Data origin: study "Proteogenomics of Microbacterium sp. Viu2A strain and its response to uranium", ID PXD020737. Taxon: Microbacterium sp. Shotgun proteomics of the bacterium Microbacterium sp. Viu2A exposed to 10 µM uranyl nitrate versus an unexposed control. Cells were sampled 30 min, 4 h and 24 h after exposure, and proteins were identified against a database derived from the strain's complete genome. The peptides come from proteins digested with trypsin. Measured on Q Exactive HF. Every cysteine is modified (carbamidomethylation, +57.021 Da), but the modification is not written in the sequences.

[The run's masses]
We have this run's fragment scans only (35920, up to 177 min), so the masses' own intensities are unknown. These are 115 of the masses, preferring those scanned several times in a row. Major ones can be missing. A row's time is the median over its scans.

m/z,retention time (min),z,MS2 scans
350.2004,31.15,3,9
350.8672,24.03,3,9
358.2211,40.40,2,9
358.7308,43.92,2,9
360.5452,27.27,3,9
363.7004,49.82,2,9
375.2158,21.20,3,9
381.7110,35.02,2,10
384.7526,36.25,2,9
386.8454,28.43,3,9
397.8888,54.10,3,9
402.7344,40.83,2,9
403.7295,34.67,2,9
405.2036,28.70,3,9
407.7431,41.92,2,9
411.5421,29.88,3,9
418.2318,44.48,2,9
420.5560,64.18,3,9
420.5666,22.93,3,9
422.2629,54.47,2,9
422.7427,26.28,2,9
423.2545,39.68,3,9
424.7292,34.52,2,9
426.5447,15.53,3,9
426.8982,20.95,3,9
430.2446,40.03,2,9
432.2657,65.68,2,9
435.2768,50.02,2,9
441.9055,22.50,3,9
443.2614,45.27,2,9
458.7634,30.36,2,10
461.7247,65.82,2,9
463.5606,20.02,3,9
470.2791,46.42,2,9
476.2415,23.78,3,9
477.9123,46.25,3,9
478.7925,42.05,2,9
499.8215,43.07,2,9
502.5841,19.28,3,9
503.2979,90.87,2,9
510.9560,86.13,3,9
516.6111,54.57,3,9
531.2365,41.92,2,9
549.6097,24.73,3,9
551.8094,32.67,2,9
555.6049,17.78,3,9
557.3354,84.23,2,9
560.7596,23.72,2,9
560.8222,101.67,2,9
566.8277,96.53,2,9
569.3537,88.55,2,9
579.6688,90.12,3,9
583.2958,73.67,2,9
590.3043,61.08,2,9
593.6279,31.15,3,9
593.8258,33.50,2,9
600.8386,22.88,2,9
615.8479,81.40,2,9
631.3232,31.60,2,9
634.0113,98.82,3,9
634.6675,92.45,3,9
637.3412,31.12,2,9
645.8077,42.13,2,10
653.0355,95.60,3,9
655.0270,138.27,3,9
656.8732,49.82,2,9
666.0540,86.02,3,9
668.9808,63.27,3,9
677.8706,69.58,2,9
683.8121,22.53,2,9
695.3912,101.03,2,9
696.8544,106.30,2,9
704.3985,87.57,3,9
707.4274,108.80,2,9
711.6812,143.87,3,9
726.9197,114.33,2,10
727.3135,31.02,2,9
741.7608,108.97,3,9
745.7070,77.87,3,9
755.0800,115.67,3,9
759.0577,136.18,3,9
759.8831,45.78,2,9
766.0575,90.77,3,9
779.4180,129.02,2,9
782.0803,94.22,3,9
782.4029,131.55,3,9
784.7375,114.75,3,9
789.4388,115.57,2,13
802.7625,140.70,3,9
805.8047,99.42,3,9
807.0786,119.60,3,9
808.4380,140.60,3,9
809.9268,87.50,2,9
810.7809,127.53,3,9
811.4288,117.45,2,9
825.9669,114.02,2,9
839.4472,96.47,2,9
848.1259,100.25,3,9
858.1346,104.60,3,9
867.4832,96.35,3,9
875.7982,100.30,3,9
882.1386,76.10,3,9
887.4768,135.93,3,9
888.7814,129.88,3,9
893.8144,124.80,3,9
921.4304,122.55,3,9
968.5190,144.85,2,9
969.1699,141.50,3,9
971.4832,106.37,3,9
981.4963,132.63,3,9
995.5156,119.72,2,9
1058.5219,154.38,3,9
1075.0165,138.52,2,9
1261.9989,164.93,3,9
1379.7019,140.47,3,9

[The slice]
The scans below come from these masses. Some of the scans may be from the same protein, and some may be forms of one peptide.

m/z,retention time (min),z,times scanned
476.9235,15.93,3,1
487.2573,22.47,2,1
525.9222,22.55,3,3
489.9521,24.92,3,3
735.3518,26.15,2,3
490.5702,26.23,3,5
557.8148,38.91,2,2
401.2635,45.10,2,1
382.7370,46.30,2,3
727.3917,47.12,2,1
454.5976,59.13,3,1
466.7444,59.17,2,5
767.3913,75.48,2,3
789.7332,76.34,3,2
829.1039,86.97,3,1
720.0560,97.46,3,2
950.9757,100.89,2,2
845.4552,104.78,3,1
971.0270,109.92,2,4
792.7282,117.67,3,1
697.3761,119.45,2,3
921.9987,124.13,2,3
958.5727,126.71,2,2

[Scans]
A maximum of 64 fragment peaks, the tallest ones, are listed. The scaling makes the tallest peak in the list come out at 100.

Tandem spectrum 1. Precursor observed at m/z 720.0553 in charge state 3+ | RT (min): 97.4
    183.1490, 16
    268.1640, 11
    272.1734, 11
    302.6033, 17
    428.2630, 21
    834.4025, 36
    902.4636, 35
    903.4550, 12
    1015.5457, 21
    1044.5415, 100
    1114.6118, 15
Possible sequences:
  TDRDTTLVLVPLGYADGVPR (0.90)
From: Alanine racemase (alr_2, A0A4Y4B844, Microbacterium maritypicum)
Matched peaks:
272.1734,y2
428.2630,y4
834.4025,y8
1044.5415,y10
902.4636,b8
1015.5457,b9
1114.6118,b10
268.1640,internal PLG

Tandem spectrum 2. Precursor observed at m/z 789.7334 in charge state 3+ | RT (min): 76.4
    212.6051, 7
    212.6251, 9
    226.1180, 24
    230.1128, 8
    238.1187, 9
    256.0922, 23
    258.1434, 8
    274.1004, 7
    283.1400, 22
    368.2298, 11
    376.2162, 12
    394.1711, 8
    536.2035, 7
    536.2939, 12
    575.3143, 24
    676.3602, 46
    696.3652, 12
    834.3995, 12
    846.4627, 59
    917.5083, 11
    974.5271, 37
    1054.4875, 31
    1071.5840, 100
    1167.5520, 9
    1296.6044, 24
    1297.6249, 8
Possible sequences:
  GSEFDGKIYGIEPGAGLTAQTQK (0.99)
From: Glycine betaine ABC transporter substrate-binding protein (F6W70_16165, A0AAD3WZC9, Microbacterium maritypicum)
Matched peaks:
376.2162,y3
575.3143,y5
676.3602,y6
846.4627,y8
917.5083,y9
974.5271,y10
1071.5840,y11
536.2939,y11++
274.1004,b3
536.2035,b5
834.3995,b8
1054.4875,b10
1167.5520,b11
1296.6044,b12
258.1434,y2-NH3
256.0922,b3-H2O
226.1180,internal PGA
230.1128,internal QT
283.1400,internal PGAG

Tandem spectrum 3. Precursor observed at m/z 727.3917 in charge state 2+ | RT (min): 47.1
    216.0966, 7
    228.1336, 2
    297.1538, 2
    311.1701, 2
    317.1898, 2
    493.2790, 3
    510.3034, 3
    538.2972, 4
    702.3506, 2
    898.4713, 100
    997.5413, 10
Possible sequences:
  AGINTVPVGQAEAAR (0.90)
From: Amino acid ABC transporter permease (NMQ05_06640, A0ACD4B9R8, Microbacterium maritypicum)
Matched peaks:
317.1898,y3
702.3506,y7
898.4713,y9
997.5413,y10
538.2972,b6-H2O
216.0966,internal NT
228.1336,internal IN

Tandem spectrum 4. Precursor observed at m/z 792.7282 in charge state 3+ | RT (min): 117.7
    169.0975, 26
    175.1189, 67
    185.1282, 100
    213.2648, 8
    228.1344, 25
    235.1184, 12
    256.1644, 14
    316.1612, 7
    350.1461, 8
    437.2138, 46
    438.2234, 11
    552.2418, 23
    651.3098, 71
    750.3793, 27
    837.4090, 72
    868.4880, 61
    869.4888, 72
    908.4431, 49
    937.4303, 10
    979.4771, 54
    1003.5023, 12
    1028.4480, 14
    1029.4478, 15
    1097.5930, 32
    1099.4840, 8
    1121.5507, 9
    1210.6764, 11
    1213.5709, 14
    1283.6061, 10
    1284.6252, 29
Possible sequences: unknown
Seems to contain ions of: ALAPAFPHDAEYLAASVVDFDR/3 at m/z 792.39, with y1 175.1189, b2 185.1282, b3 256.1644, y3 437.2138, y4 552.2418, y5 651.3098, y6 750.3793, y7 837.4090, y8 908.4431, b12 1283.6061

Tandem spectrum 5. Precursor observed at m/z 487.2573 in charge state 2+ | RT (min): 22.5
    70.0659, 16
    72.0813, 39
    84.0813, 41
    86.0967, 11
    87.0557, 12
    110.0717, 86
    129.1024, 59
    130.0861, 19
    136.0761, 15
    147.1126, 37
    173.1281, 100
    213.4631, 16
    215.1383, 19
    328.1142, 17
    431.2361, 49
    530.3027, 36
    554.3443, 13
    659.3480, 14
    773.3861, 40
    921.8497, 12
Possible sequences:
  SLNEVAQGR (0.99)
From: L-glyceraldehyde 3-phosphate reductase (mgrA, A0ACD4B2X3, Microbacterium maritypicum)
Matched peaks:
431.2361,y4
530.3027,y5
659.3480,y6
773.3861,y7
173.1281,a2
72.0813,immonium V
86.0967,immonium L/I
87.0557,immonium N

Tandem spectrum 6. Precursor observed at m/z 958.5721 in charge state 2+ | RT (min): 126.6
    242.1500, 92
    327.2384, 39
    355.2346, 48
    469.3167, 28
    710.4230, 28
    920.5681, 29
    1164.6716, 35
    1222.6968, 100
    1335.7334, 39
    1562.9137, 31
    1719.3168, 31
Possible sequences:
  IAGIILNGPFPLPEPIVR (0.90)
From: Phosphate acetyltransferase (F6W70_03485, A0AAD3X389, Microbacterium maritypicum)
Matched peaks:
710.4230,y6
920.5681,y8
1164.6716,y10
1335.7334,y12
242.1500,b3
355.2346,b4
327.2384,a4

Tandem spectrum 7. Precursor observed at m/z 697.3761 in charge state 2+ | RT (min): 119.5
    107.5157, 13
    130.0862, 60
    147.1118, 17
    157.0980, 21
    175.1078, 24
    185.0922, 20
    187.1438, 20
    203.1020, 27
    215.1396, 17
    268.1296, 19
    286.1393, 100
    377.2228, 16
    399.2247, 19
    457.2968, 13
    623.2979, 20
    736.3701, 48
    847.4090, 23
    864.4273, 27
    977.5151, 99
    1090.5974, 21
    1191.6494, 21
Possible sequences:
  TTTLLQIMDMVK (0.99)
From: ABC transporter ATP-binding protein (F6W70_09615, A0AAD4A036, Microbacterium maritypicum)
Matched peaks:
147.1118,y1
377.2228,y3
623.2979,y5
736.3701,y6
864.4273,y7
977.5151,y8
1090.5974,y9
1191.6494,y10
203.1020,b2
130.0862,y1-NH3
847.4090,y7-NH3
185.0922,b2-H2O
286.1393,b3-H2O
399.2247,b4-H2O
175.1078,a2
187.1438,internal TL-CO
215.1396,internal TL

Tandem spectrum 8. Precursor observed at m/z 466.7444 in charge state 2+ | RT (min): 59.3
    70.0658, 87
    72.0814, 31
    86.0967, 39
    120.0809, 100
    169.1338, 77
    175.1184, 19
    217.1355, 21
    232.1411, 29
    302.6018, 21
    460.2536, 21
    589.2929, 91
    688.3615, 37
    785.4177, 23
Possible sequences:
  FPVEIDGR (0.99)
From: biotin carboxylase (F6W70_11620, A0AAD3X0K8, Microbacterium maritypicum)
Matched peaks:
175.1184,y1
232.1411,y2
460.2536,y4
589.2929,y5
688.3615,y6
785.4177,y7
217.1355,a2
70.0658,immonium P
72.0814,immonium V
86.0967,immonium L/I
120.0809,immonium F

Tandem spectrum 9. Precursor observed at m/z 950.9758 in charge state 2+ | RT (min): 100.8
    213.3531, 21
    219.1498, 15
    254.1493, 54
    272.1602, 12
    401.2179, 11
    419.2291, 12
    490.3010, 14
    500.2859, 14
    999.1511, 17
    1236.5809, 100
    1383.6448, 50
Possible sequences:
  ATVFVFPDLNTGNNTYK (0.90)
From: Phosphate acetyltransferase (F6W70_03485, A0AAD3X389, Microbacterium maritypicum)
Matched peaks:
1236.5809,y11
1383.6448,y12
272.1602,b3
419.2291,b4
254.1493,b3-H2O
401.2179,b4-H2O
500.2859,b5-H2O

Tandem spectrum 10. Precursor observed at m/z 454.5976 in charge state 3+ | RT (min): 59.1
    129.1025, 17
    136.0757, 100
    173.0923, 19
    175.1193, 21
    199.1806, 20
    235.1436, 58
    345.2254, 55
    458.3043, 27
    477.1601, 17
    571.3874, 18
Possible sequences:
  YVEKDGVLLIGR (0.90)
From: GCN5 family acetyltransferase (MLI01_18000, A0A4Y4B4Z3, Microbacterium maritypicum)
Matched peaks:
175.1193,y1
345.2254,y3
458.3043,y4
571.3874,y5
235.1436,a2
136.0757,immonium Y

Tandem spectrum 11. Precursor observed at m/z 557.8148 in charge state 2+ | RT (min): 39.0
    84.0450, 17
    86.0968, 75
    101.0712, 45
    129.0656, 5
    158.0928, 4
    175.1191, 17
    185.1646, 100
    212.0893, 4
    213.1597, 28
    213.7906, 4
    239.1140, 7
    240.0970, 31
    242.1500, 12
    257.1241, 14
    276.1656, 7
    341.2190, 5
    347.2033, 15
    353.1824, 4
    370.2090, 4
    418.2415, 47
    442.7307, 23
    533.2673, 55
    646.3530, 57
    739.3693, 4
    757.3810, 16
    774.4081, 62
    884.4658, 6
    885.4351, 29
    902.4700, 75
Possible sequences:
  VIQQLDAATR (0.99)
From: Oxidoreductase/dehydrogenase (MLI01_14400, A0A4Y4B402, Microbacterium maritypicum)
Matched peaks:
175.1191,y1
276.1656,y2
347.2033,y3
418.2415,y4
533.2673,y5
646.3530,y6
774.4081,y7
902.4700,y8
213.1597,b2
341.2190,b3
158.0928,y1-NH3
757.3810,y7-NH3
884.4658,y8-H2O
885.4351,y8-NH3
442.7307,y8-H2O++
185.1646,a2
242.1500,internal IQ
257.1241,internal QQ
370.2090,internal IQQ
84.0450,immonium Q-NH3
86.0968,immonium L/I
101.0712,immonium Q

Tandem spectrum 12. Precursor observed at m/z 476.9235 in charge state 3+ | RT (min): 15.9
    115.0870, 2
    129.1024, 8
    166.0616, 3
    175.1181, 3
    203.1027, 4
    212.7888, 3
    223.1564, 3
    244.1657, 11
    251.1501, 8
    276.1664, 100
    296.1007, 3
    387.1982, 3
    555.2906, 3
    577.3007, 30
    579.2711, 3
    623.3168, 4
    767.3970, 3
Possible sequences:
  TERPRPLTSDTR (0.90)
From: DEAD/DEAH box helicase (F6W70_11925, A0AAD3X2T5, Microbacterium maritypicum)
Matched peaks:
175.1181,y1
276.1664,y2
579.2711,y5
387.1982,b3
577.3007,b10++
203.1027,a2

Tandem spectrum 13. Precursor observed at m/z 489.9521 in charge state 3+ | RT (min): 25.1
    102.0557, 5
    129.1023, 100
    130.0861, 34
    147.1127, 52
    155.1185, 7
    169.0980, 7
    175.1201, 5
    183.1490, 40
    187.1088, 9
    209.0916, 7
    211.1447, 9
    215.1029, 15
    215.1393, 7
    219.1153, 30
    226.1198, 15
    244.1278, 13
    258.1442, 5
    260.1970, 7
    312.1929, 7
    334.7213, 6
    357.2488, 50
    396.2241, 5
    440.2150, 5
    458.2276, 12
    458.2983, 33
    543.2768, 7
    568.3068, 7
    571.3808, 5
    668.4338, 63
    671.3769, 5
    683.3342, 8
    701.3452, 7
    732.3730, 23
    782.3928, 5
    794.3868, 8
Possible sequences:
  VDKAEKEPLTPIK (0.99)
From: ABC transporter ATP-binding protein (F6W70_09615, A0AAD4A036, Microbacterium maritypicum)
Matched peaks:
147.1127,y1
260.1970,y2
357.2488,y3
458.2983,y4
571.3808,y5
668.4338,y6
334.7213,y6++
215.1029,b2
543.2768,b5
671.3769,b6
129.1023,y1-H2O
130.0861,y1-NH3
396.2241,b4-H2O
187.1088,a2
183.1490,internal PL-CO
211.1447,internal PL
215.1393,internal LT
244.1278,internal DK
258.1442,internal EK
312.1929,internal PLT
458.2276,internal AEKE
102.0557,immonium E

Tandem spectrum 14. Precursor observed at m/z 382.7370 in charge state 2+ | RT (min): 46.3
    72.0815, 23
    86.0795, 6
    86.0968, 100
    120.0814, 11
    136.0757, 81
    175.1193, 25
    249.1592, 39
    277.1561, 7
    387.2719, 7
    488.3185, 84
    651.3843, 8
Possible sequences:
  YLAAAKK (0.60)
  another sequence or form (0.40)
From: Uncharacterized protein (MTE01_14440, A0A4Y3QKN4, Microbacterium testaceum), if the peptide is right
Matched peaks:
488.3185,y5
277.1561,b2
249.1592,a2
86.0968,immonium L/I
136.0757,immonium Y

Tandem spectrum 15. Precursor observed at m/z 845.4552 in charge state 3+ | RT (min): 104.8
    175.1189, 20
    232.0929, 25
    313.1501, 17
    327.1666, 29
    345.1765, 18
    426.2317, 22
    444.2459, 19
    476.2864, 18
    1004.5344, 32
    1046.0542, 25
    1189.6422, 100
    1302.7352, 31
Possible sequences:
  VSGSIVFDGQELLGKTDAQLSTIR (0.90)
From: ABC transporter ATP-binding protein (F6W70_09615, A0AAD4A036, Microbacterium maritypicum)
Matched peaks:
175.1189,y1
476.2864,y4
1004.5344,y9
1189.6422,y11
1302.7352,y12
1046.0542,y19++
444.2459,b5
313.1501,b4-H2O
426.2317,b5-H2O
232.0929,internal SGS
327.1666,internal KTD-H2O
345.1765,internal KTD

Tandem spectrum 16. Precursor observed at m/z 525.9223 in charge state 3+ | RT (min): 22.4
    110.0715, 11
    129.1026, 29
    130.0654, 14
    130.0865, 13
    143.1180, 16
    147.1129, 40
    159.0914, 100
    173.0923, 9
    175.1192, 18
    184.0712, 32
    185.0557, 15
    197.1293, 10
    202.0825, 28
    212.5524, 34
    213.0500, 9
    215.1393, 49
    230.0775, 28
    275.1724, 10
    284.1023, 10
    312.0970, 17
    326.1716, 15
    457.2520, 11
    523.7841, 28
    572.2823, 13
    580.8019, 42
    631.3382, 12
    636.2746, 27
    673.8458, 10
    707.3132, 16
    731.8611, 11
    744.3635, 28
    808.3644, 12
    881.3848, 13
Possible sequences:
  NDWNATSRPASTGAK (0.90)
From: DEAD/DEAH box helicase (F6W70_11925, A0AAD3X2T5, Microbacterium maritypicum)
Matched peaks:
147.1129,y1
275.1724,y3
631.3382,y7
523.7841,y11++
580.8019,y12++
673.8458,y13++
230.0775,b2
129.1026,y1-H2O
130.0865,y1-NH3
213.0500,b2-NH3
202.0825,a2
173.0923,internal AT
159.0914,immonium W

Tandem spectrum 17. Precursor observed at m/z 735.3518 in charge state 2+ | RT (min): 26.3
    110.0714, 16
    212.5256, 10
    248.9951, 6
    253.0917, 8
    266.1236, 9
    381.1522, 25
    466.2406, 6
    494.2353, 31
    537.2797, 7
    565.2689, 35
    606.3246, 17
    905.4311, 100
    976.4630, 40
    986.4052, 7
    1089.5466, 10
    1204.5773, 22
Possible sequences:
  AGHDLAPSDVSSSAR (0.90)
From: PhoH-like protein (F6W70_09560, A0A4Y4B337, Microbacterium maritypicum)
Matched peaks:
606.3246,y6
905.4311,y9
976.4630,y10
1089.5466,y11
1204.5773,y12
266.1236,b3
381.1522,b4
494.2353,b5
565.2689,b6
466.2406,a5
537.2797,a6
253.0917,internal HD
110.0714,immonium H

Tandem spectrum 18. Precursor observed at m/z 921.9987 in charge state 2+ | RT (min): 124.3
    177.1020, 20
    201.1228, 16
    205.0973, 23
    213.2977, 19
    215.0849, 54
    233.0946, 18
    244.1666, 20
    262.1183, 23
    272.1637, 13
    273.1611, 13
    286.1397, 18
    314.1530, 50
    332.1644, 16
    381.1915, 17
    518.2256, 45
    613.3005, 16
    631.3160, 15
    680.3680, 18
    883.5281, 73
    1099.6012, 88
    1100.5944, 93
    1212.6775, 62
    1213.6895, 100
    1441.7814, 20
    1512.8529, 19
Possible sequences:
  MTVADIISEPLSAIGTPK (0.90)
From: ABC transporter ATP-binding protein (F6W70_09615, A0AAD4A036, Microbacterium maritypicum)
Matched peaks:
244.1666,y2
883.5281,y9
1099.6012,y11
1212.6775,y12
233.0946,b2
332.1644,b3
518.2256,b5
631.3160,b6
1441.7814,b14
215.0849,b2-H2O
314.1530,b3-H2O
613.3005,b6-H2O
205.0973,a2
201.1228,internal TV
286.1397,internal VAD

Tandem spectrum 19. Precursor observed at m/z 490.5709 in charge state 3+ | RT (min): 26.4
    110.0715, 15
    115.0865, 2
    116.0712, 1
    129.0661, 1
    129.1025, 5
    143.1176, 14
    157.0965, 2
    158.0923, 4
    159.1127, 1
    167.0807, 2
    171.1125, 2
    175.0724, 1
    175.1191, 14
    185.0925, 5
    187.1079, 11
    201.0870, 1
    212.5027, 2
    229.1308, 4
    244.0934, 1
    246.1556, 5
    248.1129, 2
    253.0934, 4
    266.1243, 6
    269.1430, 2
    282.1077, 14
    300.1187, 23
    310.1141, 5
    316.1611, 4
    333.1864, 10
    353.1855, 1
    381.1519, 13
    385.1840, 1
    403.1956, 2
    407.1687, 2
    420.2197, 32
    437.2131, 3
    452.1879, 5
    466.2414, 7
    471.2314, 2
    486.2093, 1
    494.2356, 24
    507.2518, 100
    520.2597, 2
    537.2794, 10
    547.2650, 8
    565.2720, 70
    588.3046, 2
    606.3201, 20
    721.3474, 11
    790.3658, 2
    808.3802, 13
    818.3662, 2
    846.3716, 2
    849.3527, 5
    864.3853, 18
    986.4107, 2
The same neutral mass as scan 17, at another charge and at about the same time. The peaks in common include scan 17's b3, b4, b5, b6 and y6.
Possible sequences:
  AGHDLAPSDVSSSAR (0.99)
From: PhoH-like protein (F6W70_09560, A0A4Y4B337, Microbacterium maritypicum)
Matched peaks:
175.1191,y1
246.1556,y2
333.1864,y3
420.2197,y4
507.2518,y5
606.3201,y6
721.3474,y7
808.3802,y8
129.0661,b2
266.1243,b3
381.1519,b4
494.2356,b5
565.2720,b6
864.3853,b9
158.0923,y1-NH3
229.1308,y2-NH3
316.1611,y3-NH3
403.1956,y4-NH3
588.3046,y6-H2O
790.3658,y8-H2O
248.1129,b3-H2O
547.2650,b6-H2O
846.3716,b9-H2O
466.2414,a5
537.2794,a6
157.0965,internal PS-CO
159.1127,internal VS-CO
167.0807,internal PS-H2O
175.0724,internal SS
185.0925,internal PS
187.1079,internal VS
253.0934,internal HD
282.1077,internal PSD-H2O
300.1187,internal PSD
310.1141,internal GHD
437.2131,internal HDLA
110.0715,immonium H

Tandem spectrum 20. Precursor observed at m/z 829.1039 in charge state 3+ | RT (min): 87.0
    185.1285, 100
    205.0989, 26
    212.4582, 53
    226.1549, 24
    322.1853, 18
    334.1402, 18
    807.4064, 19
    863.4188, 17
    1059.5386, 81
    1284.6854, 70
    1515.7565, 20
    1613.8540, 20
Possible sequences:
  IAFGEGPSIVETPKPVGHAFEFR (0.90)
From: biotin carboxylase (F6W70_11620, A0AAD3X0K8, Microbacterium maritypicum)
Matched peaks:
322.1853,y2
863.4188,y7
1059.5386,y9
1284.6854,y11
1613.8540,y14
185.1285,b2
205.0989,internal FG
226.1549,internal PK
334.1402,internal FGE

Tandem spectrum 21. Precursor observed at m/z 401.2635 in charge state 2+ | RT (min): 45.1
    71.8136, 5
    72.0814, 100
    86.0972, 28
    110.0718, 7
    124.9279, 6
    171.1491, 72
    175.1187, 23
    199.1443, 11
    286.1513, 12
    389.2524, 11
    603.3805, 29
Possible sequences:
  VVTLITR (0.90)
From: DEAD/DEAH box helicase (F6W70_11925, A0AAD3X2T5, Microbacterium maritypicum)
Matched peaks:
175.1187,y1
389.2524,y3
603.3805,y5
199.1443,b2
171.1491,a2
72.0814,immonium V
86.0972,immonium L/I

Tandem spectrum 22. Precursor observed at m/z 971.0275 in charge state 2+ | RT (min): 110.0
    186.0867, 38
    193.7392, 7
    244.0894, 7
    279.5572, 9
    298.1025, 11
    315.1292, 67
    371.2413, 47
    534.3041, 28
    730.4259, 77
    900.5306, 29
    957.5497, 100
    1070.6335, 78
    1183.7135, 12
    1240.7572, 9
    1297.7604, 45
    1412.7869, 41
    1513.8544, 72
Possible sequences:
  ANEITDGGLLGGLPVYPVR (0.99)
From: ABC transporter ATP-binding protein (F6W70_09615, A0AAD4A036, Microbacterium maritypicum)
Matched peaks:
371.2413,y3
534.3041,y4
730.4259,y6
900.5306,y8
957.5497,y9
1070.6335,y10
1183.7135,y11
1297.7604,y13
1412.7869,y14
1513.8544,y15
186.0867,b2
315.1292,b3
298.1025,b3-NH3

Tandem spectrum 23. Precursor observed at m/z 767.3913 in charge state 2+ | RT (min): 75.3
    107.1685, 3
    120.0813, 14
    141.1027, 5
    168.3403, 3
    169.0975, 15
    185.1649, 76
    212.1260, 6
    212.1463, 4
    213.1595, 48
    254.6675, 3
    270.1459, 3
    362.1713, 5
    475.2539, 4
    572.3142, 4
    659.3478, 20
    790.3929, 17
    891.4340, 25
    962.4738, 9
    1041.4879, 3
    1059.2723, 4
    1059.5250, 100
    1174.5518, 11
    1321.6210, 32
Possible sequences:
  IVFDPATMSARPAAS (0.99)
From: ABC transporter ATP-binding protein (F6W70_09615, A0AAD4A036, Microbacterium maritypicum)
Matched peaks:
659.3478,y7
790.3929,y8
891.4340,y9
1059.5250,y11
1174.5518,y12
1321.6210,y13
213.1595,b2
475.2539,b4
962.4738,b9
185.1649,a2
141.1027,internal PA-CO
169.0975,internal PA
270.1459,internal PAT
362.1713,internal VFD
120.0813,immonium F

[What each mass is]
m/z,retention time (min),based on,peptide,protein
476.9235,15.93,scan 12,TERPRPLTSDTR,DEAD/DEAH box helicase (A0AAD3X2T5)
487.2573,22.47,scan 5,SLNEVAQGR,mgrA
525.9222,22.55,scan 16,NDWNATSRPASTGAK,DEAD/DEAH box helicase (A0AAD3X2T5)
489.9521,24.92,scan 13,VDKAEKEPLTPIK,ABC transporter ATP-binding protein (A0AAD4A036)
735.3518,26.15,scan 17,AGHDLAPSDVSSSAR,PhoH-like protein (A0A4Y4B337)
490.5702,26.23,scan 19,AGHDLAPSDVSSSAR,PhoH-like protein (A0A4Y4B337)
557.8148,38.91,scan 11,VIQQLDAATR,Oxidoreductase/dehydrogenase (A0A4Y4B402)
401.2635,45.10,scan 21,VVTLITR,DEAD/DEAH box helicase (A0AAD3X2T5)
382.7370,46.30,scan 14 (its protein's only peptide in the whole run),YLAAAKK (uncertain),"Uncharacterized protein (A0A4Y3QKN4), if the peptide is right (rests on one peptide)"
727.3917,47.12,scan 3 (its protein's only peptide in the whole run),AGINTVPVGQAEAAR,Amino acid ABC transporter permease (A0ACD4B9R8) (rests on one peptide)
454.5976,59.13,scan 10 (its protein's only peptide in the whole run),YVEKDGVLLIGR,GCN5 family acetyltransferase (A0A4Y4B4Z3) (rests on one peptide)
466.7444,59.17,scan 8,FPVEIDGR,biotin carboxylase (A0AAD3X0K8)
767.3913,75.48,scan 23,IVFDPATMSARPAAS,ABC transporter ATP-binding protein (A0AAD4A036)
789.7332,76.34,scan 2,GSEFDGKIYGIEPGAGLTAQTQK,Glycine betaine ABC transporter substrate-binding protein (A0AAD3WZC9)
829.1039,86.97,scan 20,IAFGEGPSIVETPKPVGHAFEFR,biotin carboxylase (A0AAD3X0K8)
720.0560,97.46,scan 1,TDRDTTLVLVPLGYADGVPR,Alanine racemase (A0A4Y4B844)
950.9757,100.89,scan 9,ATVFVFPDLNTGNNTYK,Phosphate acetyltransferase (A0AAD3X389)
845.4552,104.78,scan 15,VSGSIVFDGQELLGKTDAQLSTIR,ABC transporter ATP-binding protein (A0AAD4A036)
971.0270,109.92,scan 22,ANEITDGGLLGGLPVYPVR,ABC transporter ATP-binding protein (A0AAD4A036)
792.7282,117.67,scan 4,not assigned,-
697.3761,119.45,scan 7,TTTLLQIMDMVK,ABC transporter ATP-binding protein (A0AAD4A036)
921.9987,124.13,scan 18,MTVADIISEPLSAIGTPK,ABC transporter ATP-binding protein (A0AAD4A036)
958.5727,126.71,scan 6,IAGIILNGPFPLPEPIVR,Phosphate acetyltransferase (A0AAD3X389)

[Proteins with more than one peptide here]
- Scans 6 and 9: 2 peptides of Phosphate acetyltransferase (F6W70_03485, A0AAD3X389, Microbacterium maritypicum). These scans cover residues 291-308 and 639-655 of its 710 residues.
- Scans 7, 13, 15, 18, 22 and 23: 6 peptides of ABC transporter ATP-binding protein (F6W70_09615, A0AAD4A036, Microbacterium maritypicum). These scans cover residues 64-87, 260-272, 323-341, 411-422, 466-483 and 628-642 of its 642 residues.
- Scans 8 and 20: 2 peptides of biotin carboxylase (F6W70_11620, A0AAD3X0K8, Microbacterium maritypicum). These scans cover residues 323-345 and 475-482 of its 579 residues.
- Scans 12, 16 and 21: 3 peptides of DEAD/DEAH box helicase (F6W70_11925, A0AAD3X2T5, Microbacterium maritypicum). These scans cover residues 302-313, 325-339 and 708-714 of its 758 residues.